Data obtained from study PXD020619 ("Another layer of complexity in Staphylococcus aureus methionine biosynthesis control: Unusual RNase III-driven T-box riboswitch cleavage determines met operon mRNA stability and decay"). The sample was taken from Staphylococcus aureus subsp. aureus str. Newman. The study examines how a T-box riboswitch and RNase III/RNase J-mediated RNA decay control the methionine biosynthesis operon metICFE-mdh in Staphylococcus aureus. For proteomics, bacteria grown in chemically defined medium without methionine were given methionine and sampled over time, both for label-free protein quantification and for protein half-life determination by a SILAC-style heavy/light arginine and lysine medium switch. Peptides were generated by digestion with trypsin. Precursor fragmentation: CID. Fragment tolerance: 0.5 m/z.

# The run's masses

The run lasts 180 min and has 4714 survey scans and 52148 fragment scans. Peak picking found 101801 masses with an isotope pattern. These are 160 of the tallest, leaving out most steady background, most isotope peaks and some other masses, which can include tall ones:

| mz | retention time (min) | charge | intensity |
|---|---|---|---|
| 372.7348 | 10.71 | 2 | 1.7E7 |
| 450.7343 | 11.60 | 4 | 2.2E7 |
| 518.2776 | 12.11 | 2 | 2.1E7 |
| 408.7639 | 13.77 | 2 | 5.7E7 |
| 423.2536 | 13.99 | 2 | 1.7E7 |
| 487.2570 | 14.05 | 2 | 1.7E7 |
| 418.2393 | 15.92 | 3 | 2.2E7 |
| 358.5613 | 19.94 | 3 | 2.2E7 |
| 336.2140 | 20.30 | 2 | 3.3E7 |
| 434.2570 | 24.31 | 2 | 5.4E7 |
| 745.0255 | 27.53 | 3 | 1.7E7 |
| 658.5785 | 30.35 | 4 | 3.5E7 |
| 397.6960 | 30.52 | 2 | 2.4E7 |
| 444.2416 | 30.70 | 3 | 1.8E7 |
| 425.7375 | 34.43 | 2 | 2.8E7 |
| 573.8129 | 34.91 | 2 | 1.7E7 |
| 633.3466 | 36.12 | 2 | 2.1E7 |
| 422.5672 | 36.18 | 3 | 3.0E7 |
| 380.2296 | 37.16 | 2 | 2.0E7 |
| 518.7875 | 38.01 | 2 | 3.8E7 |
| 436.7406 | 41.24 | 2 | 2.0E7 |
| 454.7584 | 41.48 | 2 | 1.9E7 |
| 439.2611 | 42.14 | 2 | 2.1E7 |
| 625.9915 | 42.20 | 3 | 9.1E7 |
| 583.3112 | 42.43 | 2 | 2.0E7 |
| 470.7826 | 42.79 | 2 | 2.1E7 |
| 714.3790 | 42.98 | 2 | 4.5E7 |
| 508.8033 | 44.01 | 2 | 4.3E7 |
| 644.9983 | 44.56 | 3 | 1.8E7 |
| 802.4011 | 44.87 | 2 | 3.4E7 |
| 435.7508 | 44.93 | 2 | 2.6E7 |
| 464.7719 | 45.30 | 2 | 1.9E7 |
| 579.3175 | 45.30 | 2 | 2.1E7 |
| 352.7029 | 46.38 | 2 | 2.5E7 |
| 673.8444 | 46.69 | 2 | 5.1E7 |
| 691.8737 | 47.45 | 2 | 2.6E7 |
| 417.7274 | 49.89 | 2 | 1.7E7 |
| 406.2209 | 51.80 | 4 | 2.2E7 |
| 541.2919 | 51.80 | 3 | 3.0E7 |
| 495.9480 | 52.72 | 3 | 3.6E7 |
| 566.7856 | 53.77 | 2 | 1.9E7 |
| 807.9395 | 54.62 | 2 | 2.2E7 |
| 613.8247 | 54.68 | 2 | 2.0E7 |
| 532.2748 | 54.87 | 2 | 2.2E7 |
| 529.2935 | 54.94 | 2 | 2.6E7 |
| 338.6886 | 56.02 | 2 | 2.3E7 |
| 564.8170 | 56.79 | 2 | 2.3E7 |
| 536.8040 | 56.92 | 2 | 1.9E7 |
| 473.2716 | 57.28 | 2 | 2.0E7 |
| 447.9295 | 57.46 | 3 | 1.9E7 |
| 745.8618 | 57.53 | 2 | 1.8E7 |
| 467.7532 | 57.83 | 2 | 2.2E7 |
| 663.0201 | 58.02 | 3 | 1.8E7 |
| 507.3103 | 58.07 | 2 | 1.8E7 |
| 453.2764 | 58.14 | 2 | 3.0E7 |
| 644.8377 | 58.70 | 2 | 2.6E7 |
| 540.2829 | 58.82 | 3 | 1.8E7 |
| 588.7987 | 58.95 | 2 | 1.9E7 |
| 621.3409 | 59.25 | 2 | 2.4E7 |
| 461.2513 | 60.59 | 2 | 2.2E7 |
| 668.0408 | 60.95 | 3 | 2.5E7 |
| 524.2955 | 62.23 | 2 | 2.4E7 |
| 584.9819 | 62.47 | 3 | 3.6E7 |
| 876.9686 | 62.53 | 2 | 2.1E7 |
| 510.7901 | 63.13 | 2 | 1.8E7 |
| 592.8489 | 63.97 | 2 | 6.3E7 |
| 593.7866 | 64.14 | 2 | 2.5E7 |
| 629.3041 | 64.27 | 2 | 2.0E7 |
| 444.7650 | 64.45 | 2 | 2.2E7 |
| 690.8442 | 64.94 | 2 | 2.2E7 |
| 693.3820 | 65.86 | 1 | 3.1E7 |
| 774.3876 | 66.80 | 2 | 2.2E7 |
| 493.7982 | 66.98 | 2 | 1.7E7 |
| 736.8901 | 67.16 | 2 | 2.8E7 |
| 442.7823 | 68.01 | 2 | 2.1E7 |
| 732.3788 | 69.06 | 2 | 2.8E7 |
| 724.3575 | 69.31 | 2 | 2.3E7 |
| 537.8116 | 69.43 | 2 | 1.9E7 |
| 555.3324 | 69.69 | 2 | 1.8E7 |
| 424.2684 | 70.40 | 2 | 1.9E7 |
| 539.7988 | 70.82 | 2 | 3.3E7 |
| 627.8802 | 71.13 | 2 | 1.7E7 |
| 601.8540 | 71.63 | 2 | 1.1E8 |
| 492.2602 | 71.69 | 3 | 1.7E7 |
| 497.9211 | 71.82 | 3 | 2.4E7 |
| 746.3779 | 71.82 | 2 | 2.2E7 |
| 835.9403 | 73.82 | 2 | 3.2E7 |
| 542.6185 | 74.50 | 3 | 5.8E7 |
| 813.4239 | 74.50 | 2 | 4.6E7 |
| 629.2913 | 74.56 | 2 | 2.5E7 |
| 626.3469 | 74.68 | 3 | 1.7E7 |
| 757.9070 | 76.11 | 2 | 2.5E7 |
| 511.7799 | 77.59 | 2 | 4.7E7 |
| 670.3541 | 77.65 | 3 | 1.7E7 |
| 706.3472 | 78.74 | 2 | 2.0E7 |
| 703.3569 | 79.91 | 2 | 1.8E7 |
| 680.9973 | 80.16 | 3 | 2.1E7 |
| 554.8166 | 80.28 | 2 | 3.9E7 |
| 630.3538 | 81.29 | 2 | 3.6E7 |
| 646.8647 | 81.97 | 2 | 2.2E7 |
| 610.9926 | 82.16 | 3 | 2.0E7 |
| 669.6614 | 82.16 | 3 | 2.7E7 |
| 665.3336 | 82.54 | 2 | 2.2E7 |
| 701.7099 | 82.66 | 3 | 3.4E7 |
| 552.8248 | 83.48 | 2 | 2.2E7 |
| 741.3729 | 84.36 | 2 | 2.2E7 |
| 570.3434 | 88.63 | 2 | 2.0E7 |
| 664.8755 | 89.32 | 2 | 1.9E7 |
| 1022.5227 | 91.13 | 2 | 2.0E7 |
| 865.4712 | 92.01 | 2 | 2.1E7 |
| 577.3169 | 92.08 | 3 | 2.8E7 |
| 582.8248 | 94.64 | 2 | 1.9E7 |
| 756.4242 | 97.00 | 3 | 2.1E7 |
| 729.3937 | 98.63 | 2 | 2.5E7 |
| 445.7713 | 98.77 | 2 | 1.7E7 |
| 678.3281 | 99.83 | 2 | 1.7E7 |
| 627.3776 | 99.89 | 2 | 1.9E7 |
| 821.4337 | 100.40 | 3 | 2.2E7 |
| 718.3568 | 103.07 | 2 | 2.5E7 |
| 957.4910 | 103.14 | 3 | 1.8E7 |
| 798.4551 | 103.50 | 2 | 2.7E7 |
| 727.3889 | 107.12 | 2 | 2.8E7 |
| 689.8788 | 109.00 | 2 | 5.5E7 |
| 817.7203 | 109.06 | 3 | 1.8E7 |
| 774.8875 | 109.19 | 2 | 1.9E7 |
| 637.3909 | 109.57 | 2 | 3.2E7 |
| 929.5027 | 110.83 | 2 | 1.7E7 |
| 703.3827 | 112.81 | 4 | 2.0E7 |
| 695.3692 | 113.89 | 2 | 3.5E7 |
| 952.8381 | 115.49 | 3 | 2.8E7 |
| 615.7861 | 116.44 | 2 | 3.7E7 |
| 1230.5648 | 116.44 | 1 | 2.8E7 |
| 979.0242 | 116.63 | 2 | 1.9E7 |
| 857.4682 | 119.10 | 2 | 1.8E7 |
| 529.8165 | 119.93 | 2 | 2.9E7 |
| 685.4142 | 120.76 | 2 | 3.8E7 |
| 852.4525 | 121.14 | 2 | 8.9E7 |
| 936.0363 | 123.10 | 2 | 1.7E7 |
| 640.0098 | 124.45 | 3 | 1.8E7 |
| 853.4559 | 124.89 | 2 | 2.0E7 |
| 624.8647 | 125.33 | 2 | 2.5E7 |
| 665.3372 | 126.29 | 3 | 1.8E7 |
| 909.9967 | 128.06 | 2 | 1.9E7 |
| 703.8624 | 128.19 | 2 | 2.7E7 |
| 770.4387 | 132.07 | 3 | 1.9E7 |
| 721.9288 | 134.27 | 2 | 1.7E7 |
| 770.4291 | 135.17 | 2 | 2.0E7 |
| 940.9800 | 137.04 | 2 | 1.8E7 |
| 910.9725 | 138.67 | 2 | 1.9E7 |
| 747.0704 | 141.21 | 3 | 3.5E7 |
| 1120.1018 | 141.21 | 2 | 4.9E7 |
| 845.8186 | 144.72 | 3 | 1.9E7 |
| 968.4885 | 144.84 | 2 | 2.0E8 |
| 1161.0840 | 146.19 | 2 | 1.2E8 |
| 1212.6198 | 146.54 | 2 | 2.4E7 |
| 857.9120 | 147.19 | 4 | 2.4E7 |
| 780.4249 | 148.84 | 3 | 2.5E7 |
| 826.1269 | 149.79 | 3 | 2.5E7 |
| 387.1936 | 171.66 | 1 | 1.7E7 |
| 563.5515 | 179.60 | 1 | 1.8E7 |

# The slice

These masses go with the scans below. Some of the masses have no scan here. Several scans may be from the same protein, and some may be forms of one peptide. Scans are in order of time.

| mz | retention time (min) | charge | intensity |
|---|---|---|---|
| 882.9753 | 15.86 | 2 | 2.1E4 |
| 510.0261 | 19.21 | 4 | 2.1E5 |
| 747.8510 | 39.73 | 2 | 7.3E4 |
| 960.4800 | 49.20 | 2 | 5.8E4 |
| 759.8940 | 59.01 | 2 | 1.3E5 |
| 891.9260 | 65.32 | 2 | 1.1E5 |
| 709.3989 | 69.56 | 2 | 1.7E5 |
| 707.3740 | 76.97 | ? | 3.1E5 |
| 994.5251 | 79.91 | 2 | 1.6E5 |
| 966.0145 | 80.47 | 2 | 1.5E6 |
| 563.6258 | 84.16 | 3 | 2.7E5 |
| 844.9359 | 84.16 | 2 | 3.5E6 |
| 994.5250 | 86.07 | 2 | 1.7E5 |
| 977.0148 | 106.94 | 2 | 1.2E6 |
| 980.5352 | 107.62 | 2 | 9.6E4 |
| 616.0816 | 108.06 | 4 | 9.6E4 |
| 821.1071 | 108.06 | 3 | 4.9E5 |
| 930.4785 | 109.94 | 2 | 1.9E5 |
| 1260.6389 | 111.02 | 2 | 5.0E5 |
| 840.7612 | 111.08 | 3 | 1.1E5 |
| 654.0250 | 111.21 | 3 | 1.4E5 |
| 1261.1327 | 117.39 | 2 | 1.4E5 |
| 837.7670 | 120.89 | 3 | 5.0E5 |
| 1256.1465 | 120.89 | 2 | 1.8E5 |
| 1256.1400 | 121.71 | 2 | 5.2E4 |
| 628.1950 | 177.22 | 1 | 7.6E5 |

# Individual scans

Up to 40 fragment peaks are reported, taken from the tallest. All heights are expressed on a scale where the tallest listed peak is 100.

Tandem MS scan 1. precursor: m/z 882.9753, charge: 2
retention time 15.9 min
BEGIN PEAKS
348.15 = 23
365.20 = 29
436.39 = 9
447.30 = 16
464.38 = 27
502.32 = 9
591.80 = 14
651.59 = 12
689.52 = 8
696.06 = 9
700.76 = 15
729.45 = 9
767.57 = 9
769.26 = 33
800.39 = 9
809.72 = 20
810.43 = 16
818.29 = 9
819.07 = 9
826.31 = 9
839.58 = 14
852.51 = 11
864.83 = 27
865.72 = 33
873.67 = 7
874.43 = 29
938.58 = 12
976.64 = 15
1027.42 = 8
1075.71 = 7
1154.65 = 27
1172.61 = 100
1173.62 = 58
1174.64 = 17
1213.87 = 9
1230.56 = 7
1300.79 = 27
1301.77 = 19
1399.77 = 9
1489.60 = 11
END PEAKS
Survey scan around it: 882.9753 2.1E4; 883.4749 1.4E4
Top hit: INHVKPHGALYQMGAK picked at isotope +1
Confidence: very high
Source protein: 5-oxoprolinase subunit A (pxpA, A6QHE6)
Ions assigned: 348.15 is b3-NH3 | 365.20 is b3 | 436.39 is a4 | 447.30 is b4-NH3 | 464.38 is b4 | 689.52 is b6 | 700.76 is y13++ | 769.26 is y14++ | 809.72 is b15++ or b7-NH3 | 810.43 is y7 | 826.31 is b7 or y15++ | 873.67 is precursor-H2O++ | 938.58 is y9 | 1075.71 is y10 | 1172.61 is y11 | 1173.62 is y11 isotope | 1230.56 is b11 | 1300.79 is y12 | 1301.77 is y12 isotope | 1399.77 is y13 | 1489.60 is b13

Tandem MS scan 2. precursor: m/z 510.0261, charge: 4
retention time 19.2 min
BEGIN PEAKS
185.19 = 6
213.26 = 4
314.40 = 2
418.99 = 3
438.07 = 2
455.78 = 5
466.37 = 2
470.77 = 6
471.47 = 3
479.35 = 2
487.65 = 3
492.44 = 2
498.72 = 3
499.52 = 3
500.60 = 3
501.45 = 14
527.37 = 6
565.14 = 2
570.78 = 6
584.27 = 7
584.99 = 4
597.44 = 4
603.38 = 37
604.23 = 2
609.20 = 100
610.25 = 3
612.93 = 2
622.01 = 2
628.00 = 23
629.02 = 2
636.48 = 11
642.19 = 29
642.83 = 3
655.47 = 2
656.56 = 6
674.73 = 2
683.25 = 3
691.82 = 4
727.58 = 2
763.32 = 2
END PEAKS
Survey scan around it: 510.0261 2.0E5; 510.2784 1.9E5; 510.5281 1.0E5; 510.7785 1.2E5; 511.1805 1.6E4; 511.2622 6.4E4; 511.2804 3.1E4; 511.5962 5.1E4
Top hit: unknown

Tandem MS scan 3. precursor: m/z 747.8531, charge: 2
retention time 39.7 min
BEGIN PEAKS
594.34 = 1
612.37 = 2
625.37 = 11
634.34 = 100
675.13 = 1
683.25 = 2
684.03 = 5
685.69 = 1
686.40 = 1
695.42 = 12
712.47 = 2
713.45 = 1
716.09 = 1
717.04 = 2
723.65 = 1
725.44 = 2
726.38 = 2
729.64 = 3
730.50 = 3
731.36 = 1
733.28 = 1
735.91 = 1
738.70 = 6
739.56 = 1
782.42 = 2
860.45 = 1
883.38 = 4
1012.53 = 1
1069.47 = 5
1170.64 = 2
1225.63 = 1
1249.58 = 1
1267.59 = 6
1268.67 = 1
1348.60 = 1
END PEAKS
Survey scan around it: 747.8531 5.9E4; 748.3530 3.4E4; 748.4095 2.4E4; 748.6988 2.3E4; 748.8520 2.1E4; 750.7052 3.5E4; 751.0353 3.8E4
Top hit: AGVPTGETGTTNMMK
Confidence: very high
Source protein: Pyruvate kinase (pyk, Q99TG5)
Ions assigned: 612.37 is b7 | 625.37 is y12-H2O++ | 634.34 is y12++ | 684.03 is y13++ | 695.42 is b8-H2O | 725.44 is y6 | 883.38 is y8 | 1267.59 is y12 | 1268.67 is y12 isotope

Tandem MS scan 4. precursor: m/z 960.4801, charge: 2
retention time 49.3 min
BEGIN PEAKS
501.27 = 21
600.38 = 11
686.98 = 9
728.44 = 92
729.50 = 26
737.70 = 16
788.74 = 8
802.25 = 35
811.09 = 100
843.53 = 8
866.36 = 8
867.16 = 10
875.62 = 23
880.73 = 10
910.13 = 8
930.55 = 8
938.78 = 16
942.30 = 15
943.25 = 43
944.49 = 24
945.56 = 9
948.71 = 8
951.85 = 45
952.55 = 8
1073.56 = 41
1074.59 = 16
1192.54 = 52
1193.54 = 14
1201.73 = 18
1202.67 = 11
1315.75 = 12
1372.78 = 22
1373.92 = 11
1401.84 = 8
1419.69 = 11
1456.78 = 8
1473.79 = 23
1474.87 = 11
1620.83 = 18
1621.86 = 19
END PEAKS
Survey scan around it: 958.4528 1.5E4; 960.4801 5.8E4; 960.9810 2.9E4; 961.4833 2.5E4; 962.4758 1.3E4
Top hit: unassigned

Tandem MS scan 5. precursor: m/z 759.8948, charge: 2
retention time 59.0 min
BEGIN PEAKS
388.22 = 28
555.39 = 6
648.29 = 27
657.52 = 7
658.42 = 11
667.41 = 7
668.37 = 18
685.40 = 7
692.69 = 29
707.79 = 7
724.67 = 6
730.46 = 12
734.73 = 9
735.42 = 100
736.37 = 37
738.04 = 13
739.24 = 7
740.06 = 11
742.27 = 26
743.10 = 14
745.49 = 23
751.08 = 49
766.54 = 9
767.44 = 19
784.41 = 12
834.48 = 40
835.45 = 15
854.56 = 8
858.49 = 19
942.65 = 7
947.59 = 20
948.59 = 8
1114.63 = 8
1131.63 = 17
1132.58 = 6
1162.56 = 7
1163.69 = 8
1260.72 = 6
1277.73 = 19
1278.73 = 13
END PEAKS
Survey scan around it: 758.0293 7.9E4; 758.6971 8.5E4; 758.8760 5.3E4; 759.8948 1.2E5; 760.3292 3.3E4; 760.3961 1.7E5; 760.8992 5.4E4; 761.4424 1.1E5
Top hit: LQDNTLVSPYPGSK
Confidence: very high
Source protein: Uncharacterized protein (NWMN_0031, A0A0H3K5H9)
Ions assigned: 388.22 is y4 | 555.39 is b5-NH3 | 648.29 is y6 | 657.52 is a6 | 667.41 is b6-H2O | 668.37 is b6-NH3 | 685.40 is b6 | 735.42 is y7 | 736.37 is y7 isotope | 751.08 is precursor-H2O++ | 766.54 is b7-H2O | 767.44 is b7-NH3 | 784.41 is b7 | 834.48 is y8 | 835.45 is y8 isotope | 854.56 is b8-NH3 | 947.59 is y9 | 948.59 is y9 isotope | 1114.63 is b10-NH3 | 1131.63 is b10 | 1132.58 is b10 isotope | 1162.56 is y11 | 1260.72 is y12-NH3 | 1277.73 is y12 | 1278.73 is y12 isotope

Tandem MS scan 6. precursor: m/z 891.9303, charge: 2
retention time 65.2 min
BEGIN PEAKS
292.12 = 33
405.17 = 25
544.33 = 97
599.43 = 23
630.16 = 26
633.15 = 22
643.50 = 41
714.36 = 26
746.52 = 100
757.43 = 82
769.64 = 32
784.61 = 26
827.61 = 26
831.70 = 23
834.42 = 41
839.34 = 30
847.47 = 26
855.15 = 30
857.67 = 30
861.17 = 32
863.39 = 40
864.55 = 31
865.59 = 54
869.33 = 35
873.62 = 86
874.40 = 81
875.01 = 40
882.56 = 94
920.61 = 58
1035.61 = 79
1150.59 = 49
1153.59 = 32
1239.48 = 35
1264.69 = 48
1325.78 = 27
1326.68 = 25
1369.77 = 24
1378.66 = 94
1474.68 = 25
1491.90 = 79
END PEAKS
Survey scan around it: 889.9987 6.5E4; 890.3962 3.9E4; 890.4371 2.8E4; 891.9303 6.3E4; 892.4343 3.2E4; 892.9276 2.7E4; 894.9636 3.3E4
Top hit: YQLNNDDYNVQQLR
Confidence: high
Source protein: Uncharacterized lipoprotein SAV2485 (SAV2485, Q99RE8)
Ions assigned: 292.12 is b2 | 405.17 is b3 | 544.33 is y4 | 633.15 is y10++ or b5 | 643.50 is y5 | 746.52 is y12++ | 757.43 is y6 | 863.39 is b7 | 920.61 is y7 | 1035.61 is y8 | 1150.59 is y9 | 1239.48 is b10 | 1264.69 is y10 | 1378.66 is y11 | 1474.68 is y12-NH3 | 1491.90 is y12

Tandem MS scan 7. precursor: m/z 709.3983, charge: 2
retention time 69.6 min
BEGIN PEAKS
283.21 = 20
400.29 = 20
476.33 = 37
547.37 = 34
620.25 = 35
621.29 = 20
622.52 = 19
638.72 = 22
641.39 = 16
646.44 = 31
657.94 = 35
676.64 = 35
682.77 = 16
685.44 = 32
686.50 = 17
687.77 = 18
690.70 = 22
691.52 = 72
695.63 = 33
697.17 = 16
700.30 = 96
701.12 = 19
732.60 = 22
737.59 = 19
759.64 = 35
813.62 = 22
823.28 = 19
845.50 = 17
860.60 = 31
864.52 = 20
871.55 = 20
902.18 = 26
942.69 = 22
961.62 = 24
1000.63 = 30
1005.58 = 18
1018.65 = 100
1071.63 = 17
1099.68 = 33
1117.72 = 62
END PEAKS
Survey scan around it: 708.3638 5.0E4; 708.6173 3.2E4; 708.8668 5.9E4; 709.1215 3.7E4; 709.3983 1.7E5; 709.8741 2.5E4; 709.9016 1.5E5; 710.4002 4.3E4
Top hit: (cam)-GSVVGTTLVAETVK
Confidence: low
Source protein: Pyruvate kinase (pyk, Q99TG5), if the peptide is right
Ions assigned: 283.21 is b3-H2O | 400.29 is b4 | 476.33 is y4 | 547.37 is y5 | 641.39 is b7-H2O | 646.44 is y6 | 700.30 is precursor-H2O++ | 759.64 is y7 | 860.60 is y8 | 871.55 is b9 | 942.69 is b10 | 961.62 is y9 | 1018.65 is y10 | 1071.63 is b11 | 1117.72 is y11

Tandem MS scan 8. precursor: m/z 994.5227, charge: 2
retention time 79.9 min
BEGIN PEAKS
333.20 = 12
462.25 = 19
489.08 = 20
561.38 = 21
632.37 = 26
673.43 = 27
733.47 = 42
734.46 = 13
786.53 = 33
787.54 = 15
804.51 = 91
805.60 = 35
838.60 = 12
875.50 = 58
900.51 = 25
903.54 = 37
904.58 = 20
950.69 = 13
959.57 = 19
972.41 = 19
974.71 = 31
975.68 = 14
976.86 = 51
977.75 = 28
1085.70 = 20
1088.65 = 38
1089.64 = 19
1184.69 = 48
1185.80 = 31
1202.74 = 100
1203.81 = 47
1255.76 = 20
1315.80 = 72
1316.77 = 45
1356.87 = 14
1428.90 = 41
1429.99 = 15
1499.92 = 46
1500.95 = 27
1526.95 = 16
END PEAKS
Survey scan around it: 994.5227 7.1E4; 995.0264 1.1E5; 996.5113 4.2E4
Top hit: (cam)-KSTDALLNNAVATAVETGR
Confidence: low
Could also be: K(cam)STDALLNNAVATAVETGR [very low]; KSTD(cam)ALLNNAVATAVETGR [very low]
Source protein: Pyruvate kinase (pyk, Q99TG5), if the peptide is right
Ions assigned (first sequence): 333.20 is y3 | 462.25 is y4 | 561.38 is y5 | 632.37 is y6 | 673.43 is b6 | 733.47 is y7 | 734.46 is y7 isotope | 786.53 is b7 | 787.54 is b7 isotope | 804.51 is y8 | 805.60 is y8 isotope | 900.51 is b8 | 903.54 is y9 | 904.58 is y9 isotope | 974.71 is y10 | 975.68 is y10 isotope | 1085.70 is b10 | 1088.65 is y11 | 1089.64 is y11 isotope | 1184.69 is b11 | 1185.80 is b11 isotope | 1202.74 is y12 | 1203.81 is y12 isotope | 1255.76 is b12 | 1315.80 is y13 | 1316.77 is y13 isotope | 1356.87 is b13 | 1428.90 is y14 | 1429.99 is y14 isotope | 1499.92 is y15 | 1500.95 is y15 isotope | 1526.95 is b15

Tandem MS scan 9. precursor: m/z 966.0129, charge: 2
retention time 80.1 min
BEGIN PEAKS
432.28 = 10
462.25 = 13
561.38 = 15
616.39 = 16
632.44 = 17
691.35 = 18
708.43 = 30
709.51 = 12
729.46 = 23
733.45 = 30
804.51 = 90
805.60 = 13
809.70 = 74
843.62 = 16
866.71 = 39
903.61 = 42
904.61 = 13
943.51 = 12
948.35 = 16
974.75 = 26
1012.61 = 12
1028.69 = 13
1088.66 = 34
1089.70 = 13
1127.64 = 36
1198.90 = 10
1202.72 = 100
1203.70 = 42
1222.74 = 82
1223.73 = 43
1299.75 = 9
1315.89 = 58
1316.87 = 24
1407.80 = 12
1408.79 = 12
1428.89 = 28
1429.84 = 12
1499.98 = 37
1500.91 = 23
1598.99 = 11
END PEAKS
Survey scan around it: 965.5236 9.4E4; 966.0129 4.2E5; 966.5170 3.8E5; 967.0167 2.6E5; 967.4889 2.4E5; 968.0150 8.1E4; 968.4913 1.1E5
Top hit: KSTDALLNNAVATAVETGR
Confidence: very high
Source protein: Pyruvate kinase (pyk, Q99TG5)
Ions assigned: 432.28 is b4 | 462.25 is y4 | 561.38 is y5 | 616.39 is b6 | 632.44 is y6 | 729.46 is b7 | 733.45 is y7 | 804.51 is y8 | 805.60 is y8 isotope | 843.62 is b8 | 903.61 is y9 | 904.61 is y9 isotope | 974.75 is y10 | 1028.69 is b10 | 1088.66 is y11 | 1089.70 is y11 isotope | 1127.64 is b11 | 1202.72 is y12 | 1203.70 is y12 isotope | 1299.75 is b13 | 1315.89 is y13 | 1316.87 is y13 isotope | 1428.89 is y14 | 1429.84 is y14 isotope | 1499.98 is y15 | 1500.91 is y15 isotope | 1598.99 is b16

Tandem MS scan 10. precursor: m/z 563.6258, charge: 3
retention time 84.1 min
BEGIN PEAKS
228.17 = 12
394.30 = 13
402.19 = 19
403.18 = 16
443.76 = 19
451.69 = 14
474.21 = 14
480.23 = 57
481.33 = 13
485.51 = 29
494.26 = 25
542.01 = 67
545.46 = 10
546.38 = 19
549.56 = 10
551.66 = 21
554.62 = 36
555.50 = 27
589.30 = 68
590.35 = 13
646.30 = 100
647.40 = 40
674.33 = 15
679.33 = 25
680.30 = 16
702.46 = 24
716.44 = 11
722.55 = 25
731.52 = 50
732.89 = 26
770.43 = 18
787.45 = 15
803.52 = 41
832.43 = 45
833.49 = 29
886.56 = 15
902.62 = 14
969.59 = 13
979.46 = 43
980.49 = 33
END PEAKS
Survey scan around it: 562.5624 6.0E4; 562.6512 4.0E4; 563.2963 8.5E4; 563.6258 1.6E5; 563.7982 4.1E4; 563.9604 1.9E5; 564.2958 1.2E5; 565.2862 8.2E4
Top hit: NISNNMLVTIDAAQGK
Confidence: very high
Source protein: Pyruvate kinase (pyk, Q99TG5)
Ions assigned: 228.17 is b2 | 402.19 is y8++ | 443.76 is b8++ | 451.69 is y9++ | 474.21 is y5 | 485.51 is b9-H2O++ | 494.26 is b9++ | 542.01 is b10-H2O++ | 589.30 is y6 | 590.35 is y6 isotope | 674.33 is b6 | 702.46 is y7 | 722.55 is y14-H2O++ | 731.52 is y14++ | 770.43 is b7-NH3 | 787.45 is b7 | 803.52 is y8 | 886.56 is b8 | 902.62 is y9 | 969.59 is b9-H2O

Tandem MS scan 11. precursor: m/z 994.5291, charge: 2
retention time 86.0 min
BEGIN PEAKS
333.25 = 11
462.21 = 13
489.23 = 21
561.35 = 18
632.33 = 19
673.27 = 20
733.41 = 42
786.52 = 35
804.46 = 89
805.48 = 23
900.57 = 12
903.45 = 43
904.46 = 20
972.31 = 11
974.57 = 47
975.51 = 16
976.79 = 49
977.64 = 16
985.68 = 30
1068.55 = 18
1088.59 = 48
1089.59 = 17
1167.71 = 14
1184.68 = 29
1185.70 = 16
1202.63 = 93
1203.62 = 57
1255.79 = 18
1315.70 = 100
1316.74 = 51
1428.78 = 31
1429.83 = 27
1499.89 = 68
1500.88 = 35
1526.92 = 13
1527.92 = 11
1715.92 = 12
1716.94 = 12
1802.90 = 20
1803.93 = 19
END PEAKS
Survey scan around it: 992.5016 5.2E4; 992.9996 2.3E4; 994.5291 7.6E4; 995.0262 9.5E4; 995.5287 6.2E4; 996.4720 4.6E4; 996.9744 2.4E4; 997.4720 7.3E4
Against scan 9, the neutral mass is about 57.03 Da heavier. Shared peaks include scan 9's y8, y9, y10, y11, y12, y13, y14 and y15. Moved by the same mass: scan 9's b4 to 489.23, b6 to 673.27, b7 to 786.52, b8 to 900.57, b11 to 1184.68.
Top hit: (cam)-KSTDALLNNAVATAVETGR
Confidence: high
Source protein: Pyruvate kinase (pyk, Q99TG5)
Ions assigned: 333.25 is y3 | 462.21 is y4 | 489.23 is b4 | 561.35 is y5 | 632.33 is y6 | 673.27 is b6 | 733.41 is y7 | 786.52 is b7 | 804.46 is y8 | 805.48 is y8 isotope | 900.57 is b8 | 903.45 is y9 | 904.46 is y9 isotope | 974.57 is y10 | 975.51 is y10 isotope | 985.68 is precursor-H2O++ | 1068.55 is b10-NH3 | 1088.59 is y11 | 1089.59 is y11 isotope | 1167.71 is b11-NH3 | 1184.68 is b11 | 1185.70 is b11 isotope | 1202.63 is y12 | 1203.62 is y12 isotope | 1255.79 is b12 | 1315.70 is y13 | 1316.74 is y13 isotope | 1428.78 is y14 | 1429.83 is y14 isotope | 1499.89 is y15 | 1500.88 is y15 isotope | 1526.92 is b15 | 1527.92 is b15 isotope | 1715.92 is y17 | 1716.94 is y17 isotope | 1802.90 is y18 | 1803.93 is y18 isotope

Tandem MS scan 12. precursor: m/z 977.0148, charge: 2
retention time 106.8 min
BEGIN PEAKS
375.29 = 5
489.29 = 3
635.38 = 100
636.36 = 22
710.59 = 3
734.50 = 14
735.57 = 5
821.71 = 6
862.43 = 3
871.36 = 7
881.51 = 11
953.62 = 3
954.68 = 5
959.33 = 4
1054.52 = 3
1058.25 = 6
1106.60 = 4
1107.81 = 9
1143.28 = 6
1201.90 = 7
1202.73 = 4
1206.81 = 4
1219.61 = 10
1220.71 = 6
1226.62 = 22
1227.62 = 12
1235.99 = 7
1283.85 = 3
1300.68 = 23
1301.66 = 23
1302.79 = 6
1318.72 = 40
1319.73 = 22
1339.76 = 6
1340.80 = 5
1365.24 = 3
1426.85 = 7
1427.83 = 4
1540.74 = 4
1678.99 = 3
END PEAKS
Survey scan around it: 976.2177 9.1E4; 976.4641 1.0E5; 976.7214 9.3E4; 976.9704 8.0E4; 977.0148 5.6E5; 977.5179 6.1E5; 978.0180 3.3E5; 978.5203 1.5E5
Top hit: VIVTNSIDETFVPYVEK
Confidence: very high
Source protein: Pyruvate kinase (pyk, Q99TG5)
Ions assigned: 375.29 is y3 | 635.38 is y5 | 636.36 is y5 isotope | 710.59 is b7-NH3 | 734.50 is y6 | 735.57 is y6 isotope | 821.71 is y14++ | 881.51 is y7 | 953.62 is b9-H2O | 1054.52 is b10-H2O | 1219.61 is b11 | 1220.71 is b11 isotope | 1226.62 is y10 | 1227.62 is y10 isotope | 1300.68 is b12-H2O | 1318.72 is b12 | 1319.73 is b12 isotope | 1339.76 is y11 | 1340.80 is y11 isotope | 1426.85 is y12 | 1427.83 is y12 isotope | 1540.74 is y13

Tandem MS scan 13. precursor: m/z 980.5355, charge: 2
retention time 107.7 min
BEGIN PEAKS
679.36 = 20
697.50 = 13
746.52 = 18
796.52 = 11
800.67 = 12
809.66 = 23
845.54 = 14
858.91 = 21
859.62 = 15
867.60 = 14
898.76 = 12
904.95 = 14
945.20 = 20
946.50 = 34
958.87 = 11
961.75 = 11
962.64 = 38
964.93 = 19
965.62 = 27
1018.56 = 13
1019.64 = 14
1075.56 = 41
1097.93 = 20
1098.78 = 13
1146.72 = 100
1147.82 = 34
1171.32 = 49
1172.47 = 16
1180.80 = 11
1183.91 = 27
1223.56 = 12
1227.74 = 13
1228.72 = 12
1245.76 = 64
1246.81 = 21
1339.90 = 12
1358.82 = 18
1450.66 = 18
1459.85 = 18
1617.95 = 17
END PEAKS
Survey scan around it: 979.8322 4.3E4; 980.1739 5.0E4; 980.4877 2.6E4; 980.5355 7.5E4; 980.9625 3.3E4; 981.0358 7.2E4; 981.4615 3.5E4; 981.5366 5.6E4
Top hit: GSVVGTTLVAETVK(cam)DLEGK
Confidence: low
Could also be: GSVVGTTLVAETVKD(cam)LEGK [very low]; GSVVGTTLVAETVKDLE(cam)GK [very low]
Source protein: Pyruvate kinase (pyk, Q99TG5), if the peptide is right
Ions assigned (first sequence): 697.50 is b8-H2O | 746.52 is y6 | 796.52 is b9-H2O | 800.67 is y15-H2O++ | 809.66 is y15++ | 845.54 is y7 | 867.60 is b10-H2O | 946.50 is y8 | 1075.56 is y9 | 1146.72 is y10 | 1147.82 is y10 isotope | 1227.74 is y11-H2O | 1245.76 is y11 | 1246.81 is y11 isotope | 1358.82 is y12 | 1459.85 is y13 | 1617.95 is y15

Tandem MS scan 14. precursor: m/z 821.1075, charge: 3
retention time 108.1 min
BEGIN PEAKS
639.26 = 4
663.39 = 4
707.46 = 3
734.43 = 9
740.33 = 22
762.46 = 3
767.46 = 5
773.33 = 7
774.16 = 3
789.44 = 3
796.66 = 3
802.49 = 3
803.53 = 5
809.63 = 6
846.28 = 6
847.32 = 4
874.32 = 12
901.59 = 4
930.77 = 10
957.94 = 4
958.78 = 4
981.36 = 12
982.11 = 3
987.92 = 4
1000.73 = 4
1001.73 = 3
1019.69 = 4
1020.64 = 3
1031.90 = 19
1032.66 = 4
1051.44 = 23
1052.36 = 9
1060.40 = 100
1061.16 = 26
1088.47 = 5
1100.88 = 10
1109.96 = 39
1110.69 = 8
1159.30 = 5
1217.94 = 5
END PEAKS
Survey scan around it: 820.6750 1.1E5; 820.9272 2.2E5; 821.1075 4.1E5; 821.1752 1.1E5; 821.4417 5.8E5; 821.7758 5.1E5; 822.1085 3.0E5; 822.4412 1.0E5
Top hit: GSVVGTTLVAETVKDLEGKDLSDK
Confidence: high
Source protein: Pyruvate kinase (pyk, Q99TG5)
Ions assigned: 740.33 is y21+++ | 762.46 is y7 | 874.32 is y16++ or y8-NH3 | 930.77 is y17++ | 981.36 is y18++ | 1000.73 is b20++ | 1031.90 is y19++ | 1051.44 is y20-H2O++ or y20-NH3++ | 1060.40 is y20++ | 1100.88 is b22++ or y21-H2O++ | 1109.96 is y21++ | 1159.30 is y22++

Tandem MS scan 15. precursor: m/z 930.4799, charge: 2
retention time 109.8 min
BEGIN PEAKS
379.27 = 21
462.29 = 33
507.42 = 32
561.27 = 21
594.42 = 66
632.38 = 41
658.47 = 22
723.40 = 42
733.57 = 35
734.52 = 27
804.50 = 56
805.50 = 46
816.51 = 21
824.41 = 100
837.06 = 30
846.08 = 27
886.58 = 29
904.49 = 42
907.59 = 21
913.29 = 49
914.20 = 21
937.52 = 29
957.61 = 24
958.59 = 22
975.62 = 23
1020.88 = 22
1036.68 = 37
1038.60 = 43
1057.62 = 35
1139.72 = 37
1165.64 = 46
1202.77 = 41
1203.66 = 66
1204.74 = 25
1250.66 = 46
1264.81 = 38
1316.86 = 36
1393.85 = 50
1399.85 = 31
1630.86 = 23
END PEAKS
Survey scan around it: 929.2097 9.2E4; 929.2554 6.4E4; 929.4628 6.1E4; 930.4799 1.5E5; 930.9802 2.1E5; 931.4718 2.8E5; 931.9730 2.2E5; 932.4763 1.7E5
Top hit: (cam)-STDALLNNAVATAVETGR
Confidence: very low
Source protein: Pyruvate kinase (pyk, Q99TG5), if the peptide is right
Ions assigned: 462.29 is y4 | 561.27 is y5 | 632.38 is y6 | 658.47 is b6 | 733.57 is y7 | 804.50 is y8 | 886.58 is b8 | 957.61 is b9 | 1038.60 is b10-H2O | 1202.77 is y12

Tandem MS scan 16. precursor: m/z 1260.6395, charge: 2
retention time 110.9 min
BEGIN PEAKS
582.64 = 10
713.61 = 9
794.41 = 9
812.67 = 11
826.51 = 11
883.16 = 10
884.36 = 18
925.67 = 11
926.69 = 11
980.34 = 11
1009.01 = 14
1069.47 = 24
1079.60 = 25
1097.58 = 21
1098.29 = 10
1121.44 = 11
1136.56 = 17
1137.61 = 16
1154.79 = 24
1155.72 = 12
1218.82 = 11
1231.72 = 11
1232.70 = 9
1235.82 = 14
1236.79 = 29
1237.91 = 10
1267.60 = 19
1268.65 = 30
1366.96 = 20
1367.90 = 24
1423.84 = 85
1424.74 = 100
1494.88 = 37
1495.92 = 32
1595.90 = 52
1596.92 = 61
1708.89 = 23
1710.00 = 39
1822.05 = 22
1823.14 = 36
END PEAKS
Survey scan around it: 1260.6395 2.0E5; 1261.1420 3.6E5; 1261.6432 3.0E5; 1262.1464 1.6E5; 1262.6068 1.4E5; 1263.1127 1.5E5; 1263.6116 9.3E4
Top hit: VSNGDLIIITAGVPTGETGTTNMMK
Confidence: high
Source protein: Pyruvate kinase (pyk, Q99TG5)
Ions assigned: 794.41 is b8-H2O | 812.67 is b8 | 925.67 is b9 | 1069.47 is y10 | 1079.60 is b11-H2O | 1097.58 is b11 | 1154.79 is b12 | 1155.72 is b12 isotope | 1235.82 is b13-H2O | 1236.79 is b13-NH3 | 1237.91 is b13-NH3 isotope | 1267.60 is y12 | 1366.96 is y13 | 1423.84 is y14 | 1494.88 is y15 | 1495.92 is y15 isotope | 1595.90 is y16 | 1596.92 is y16 isotope | 1708.89 is y17 | 1822.05 is y18

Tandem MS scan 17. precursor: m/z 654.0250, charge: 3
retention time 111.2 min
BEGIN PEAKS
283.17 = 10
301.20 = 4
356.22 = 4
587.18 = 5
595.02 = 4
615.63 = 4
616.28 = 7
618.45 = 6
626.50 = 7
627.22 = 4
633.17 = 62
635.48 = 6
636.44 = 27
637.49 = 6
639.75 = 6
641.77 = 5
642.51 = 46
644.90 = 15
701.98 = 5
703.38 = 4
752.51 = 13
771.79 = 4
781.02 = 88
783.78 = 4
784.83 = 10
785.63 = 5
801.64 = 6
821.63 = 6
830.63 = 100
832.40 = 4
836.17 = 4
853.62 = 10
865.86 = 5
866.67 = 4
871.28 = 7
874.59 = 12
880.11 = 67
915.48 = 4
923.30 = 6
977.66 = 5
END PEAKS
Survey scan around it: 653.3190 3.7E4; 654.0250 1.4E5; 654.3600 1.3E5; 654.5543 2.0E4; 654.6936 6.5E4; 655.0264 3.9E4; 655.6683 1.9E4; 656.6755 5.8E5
Top hit: (cam)-GSVVGTTLVAETVKDLEGK
Confidence: very low
Source protein: Pyruvate kinase (pyk, Q99TG5), if the peptide is right
Ions assigned: 283.17 is b3-H2O | 301.20 is b3 | 595.02 is y11++ | 636.44 is b13++ | 642.51 is y12-H2O++ | 701.98 is y13++ | 752.51 is y14++ | 781.02 is y15++ | 830.63 is y16++ | 853.62 is b9-H2O | 880.11 is y17++

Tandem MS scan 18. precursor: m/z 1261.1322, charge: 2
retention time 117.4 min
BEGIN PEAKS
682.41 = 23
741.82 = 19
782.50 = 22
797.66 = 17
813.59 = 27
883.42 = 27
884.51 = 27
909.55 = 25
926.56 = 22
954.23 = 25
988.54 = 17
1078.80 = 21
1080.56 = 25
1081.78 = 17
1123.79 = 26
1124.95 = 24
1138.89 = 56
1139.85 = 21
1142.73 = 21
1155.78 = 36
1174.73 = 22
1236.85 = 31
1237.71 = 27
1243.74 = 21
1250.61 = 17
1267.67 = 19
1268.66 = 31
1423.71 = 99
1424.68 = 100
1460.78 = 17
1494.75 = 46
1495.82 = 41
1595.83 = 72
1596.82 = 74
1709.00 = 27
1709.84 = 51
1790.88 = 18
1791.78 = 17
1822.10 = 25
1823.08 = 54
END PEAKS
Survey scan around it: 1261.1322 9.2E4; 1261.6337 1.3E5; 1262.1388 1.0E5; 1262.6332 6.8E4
Compared with scan 16, this peptide measures about 0.99 Da heavier. Shared peaks include that scan's y12, y14, y15, y16, y17 and y18.
Top hit: VSN(deam)GDLIIITAGVPTGETGTTNMMK
Confidence: moderate
Source protein: Pyruvate kinase (pyk, Q99TG5), if the peptide is right
Ions assigned: 682.41 is b7-H2O | 782.50 is y7 | 813.59 is b8 | 883.42 is y8 | 909.55 is b9-NH3 | 926.56 is b9 | 1080.56 is b11-H2O | 1155.78 is b12 | 1236.85 is b13-H2O | 1250.61 is y12-NH3 | 1267.67 is y12 | 1423.71 is y14 | 1424.68 is y14 isotope | 1494.75 is y15 | 1495.82 is y15 isotope | 1595.83 is y16 | 1596.82 is y16 isotope | 1709.00 is y17 | 1822.10 is y18

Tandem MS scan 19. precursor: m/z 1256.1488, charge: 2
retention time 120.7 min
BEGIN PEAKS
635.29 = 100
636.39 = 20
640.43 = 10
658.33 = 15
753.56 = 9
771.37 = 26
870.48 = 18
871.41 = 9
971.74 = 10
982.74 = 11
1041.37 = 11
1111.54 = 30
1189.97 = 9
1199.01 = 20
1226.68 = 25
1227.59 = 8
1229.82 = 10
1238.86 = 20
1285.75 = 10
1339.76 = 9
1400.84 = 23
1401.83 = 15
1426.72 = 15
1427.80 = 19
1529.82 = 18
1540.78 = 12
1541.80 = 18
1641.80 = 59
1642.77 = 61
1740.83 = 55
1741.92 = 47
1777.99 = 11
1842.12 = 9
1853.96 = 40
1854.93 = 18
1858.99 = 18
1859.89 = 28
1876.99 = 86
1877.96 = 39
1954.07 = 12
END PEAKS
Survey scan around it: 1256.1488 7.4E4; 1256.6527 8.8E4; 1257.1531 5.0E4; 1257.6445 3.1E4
Relative to scan 12, this peptide measures about 558.27 Da heavier. Shared peaks include scan 12's y5, y10, y11, y12 and y13. Shifted by that mass: that scan's b11 to 1777.99 (b16 here), b12 to 1876.99 (b17 here).
Top hit: DLSDKVIVTNSIDETFVPYVEK
Confidence: very high
Source protein: Pyruvate kinase (pyk, Q99TG5)
Ions assigned: 635.29 is y5 | 636.39 is y5 isotope | 640.43 is b6-H2O | 658.33 is b6 | 753.56 is b7-H2O | 771.37 is b7 | 870.48 is b8 | 871.41 is b8 isotope | 971.74 is b9 | 1041.37 is y18++ | 1111.54 is y9 | 1226.68 is y10 | 1227.59 is y10 isotope | 1285.75 is b12 | 1339.76 is y11 | 1400.84 is b13 | 1401.83 is b13 isotope | 1426.72 is y12 | 1529.82 is b14 | 1540.78 is y13 | 1641.80 is y14 | 1642.77 is y14 isotope | 1740.83 is y15 | 1741.92 is y15 isotope | 1777.99 is b16 | 1853.96 is y16 | 1854.93 is y16 isotope | 1858.99 is b17-H2O | 1859.89 is b17-NH3 | 1876.99 is b17 | 1877.96 is b17 isotope

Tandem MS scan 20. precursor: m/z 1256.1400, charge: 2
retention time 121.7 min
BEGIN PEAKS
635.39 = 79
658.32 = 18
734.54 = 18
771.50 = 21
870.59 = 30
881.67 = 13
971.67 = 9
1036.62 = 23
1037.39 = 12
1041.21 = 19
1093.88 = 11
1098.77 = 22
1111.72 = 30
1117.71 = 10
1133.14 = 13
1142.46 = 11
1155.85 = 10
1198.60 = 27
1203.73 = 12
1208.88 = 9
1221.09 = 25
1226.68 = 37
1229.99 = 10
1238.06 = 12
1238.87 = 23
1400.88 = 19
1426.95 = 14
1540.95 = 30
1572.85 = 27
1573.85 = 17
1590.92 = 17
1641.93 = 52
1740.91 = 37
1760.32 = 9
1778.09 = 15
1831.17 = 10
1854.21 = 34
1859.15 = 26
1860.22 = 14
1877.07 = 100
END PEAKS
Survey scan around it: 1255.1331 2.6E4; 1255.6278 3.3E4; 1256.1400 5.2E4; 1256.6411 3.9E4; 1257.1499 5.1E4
Same precursor as scan 19. Shared peaks include scan 19's y9, y10, y12, y13, y14, y15, y16 and y18++.
Top hit: DLSDKVIVTNSIDETFVPYVEK
Confidence: high
Source protein: Pyruvate kinase (pyk, Q99TG5)
Ions assigned: 635.39 is y5 | 658.32 is b6 | 734.54 is y6 | 771.50 is b7 | 870.59 is b8 | 881.67 is y7 | 971.67 is b9 | 1041.21 is y18++ | 1098.77 is y19++ | 1111.72 is y9 | 1142.46 is y20++ | 1226.68 is y10 | 1400.88 is b13 | 1426.95 is y12 | 1540.95 is y13 | 1641.93 is y14 | 1740.91 is y15 | 1778.09 is b16 | 1854.21 is y16 | 1859.15 is b17-H2O | 1860.22 is b17-H2O isotope | 1877.07 is b17

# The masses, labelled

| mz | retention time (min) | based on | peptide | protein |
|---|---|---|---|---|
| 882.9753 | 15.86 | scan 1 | INHVKPHGALYQMGAK picked at isotope +1 | pxpA |
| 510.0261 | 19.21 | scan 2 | unassigned | - |
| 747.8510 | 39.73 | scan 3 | AGVPTGETGTTNMMK | pyk |
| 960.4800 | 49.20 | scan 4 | unassigned | - |
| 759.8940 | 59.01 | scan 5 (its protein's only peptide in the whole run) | LQDNTLVSPYPGSK | Uncharacterized protein (A0A0H3K5H9) (rests on one peptide) |
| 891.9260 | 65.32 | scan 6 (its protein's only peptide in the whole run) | YQLNNDDYNVQQLR | SAV2485 (rests on one peptide) |
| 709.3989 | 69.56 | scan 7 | (cam)-GSVVGTTLVAETVK (uncertain) | pyk, if the peptide is right |
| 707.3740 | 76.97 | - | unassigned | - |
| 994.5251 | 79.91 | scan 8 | (cam)-KSTDALLNNAVATAVETGR (only a guess) | pyk, if the peptide is right |
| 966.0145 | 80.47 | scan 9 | KSTDALLNNAVATAVETGR | pyk |
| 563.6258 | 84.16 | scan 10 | NISNNMLVTIDAAQGK | pyk |
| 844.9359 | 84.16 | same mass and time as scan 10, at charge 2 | NISNNMLVTIDAAQGK | pyk |
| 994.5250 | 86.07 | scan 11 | (cam)-KSTDALLNNAVATAVETGR | pyk |
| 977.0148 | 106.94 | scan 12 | VIVTNSIDETFVPYVEK | pyk |
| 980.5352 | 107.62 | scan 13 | GSVVGTTLVAETVK(cam)DLEGK (only a guess) | pyk, if the peptide is right |
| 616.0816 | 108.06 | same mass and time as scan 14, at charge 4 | GSVVGTTLVAETVKDLEGKDLSDK | pyk |
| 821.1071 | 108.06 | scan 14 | GSVVGTTLVAETVKDLEGKDLSDK | pyk |
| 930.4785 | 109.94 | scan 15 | (cam)-STDALLNNAVATAVETGR (only a guess) | pyk, if the peptide is right |
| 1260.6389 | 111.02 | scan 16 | VSNGDLIIITAGVPTGETGTTNMMK | pyk |
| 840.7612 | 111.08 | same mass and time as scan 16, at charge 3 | VSNGDLIIITAGVPTGETGTTNMMK | pyk |
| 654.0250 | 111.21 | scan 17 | (cam)-GSVVGTTLVAETVKDLEGK (only a guess) | pyk, if the peptide is right |
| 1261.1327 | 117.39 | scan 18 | VSN(deam)GDLIIITAGVPTGETGTTNMMK (uncertain) | pyk, if the peptide is right |
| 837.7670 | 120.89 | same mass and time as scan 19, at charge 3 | DLSDKVIVTNSIDETFVPYVEK | pyk |
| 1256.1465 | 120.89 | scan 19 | DLSDKVIVTNSIDETFVPYVEK | pyk |
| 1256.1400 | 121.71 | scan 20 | DLSDKVIVTNSIDETFVPYVEK | pyk |
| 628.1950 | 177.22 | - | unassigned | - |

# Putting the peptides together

- Scans 3, 9, 10, 11, 12, 14, 16, 19 and 20: 7 peptides of Pyruvate kinase (pyk, Q99TG5). These scans cover residues 425-468, 485-525 and 561-576 of its 585 residues. Scans 7, 8, 13, 15, 17 and 18 may belong here too.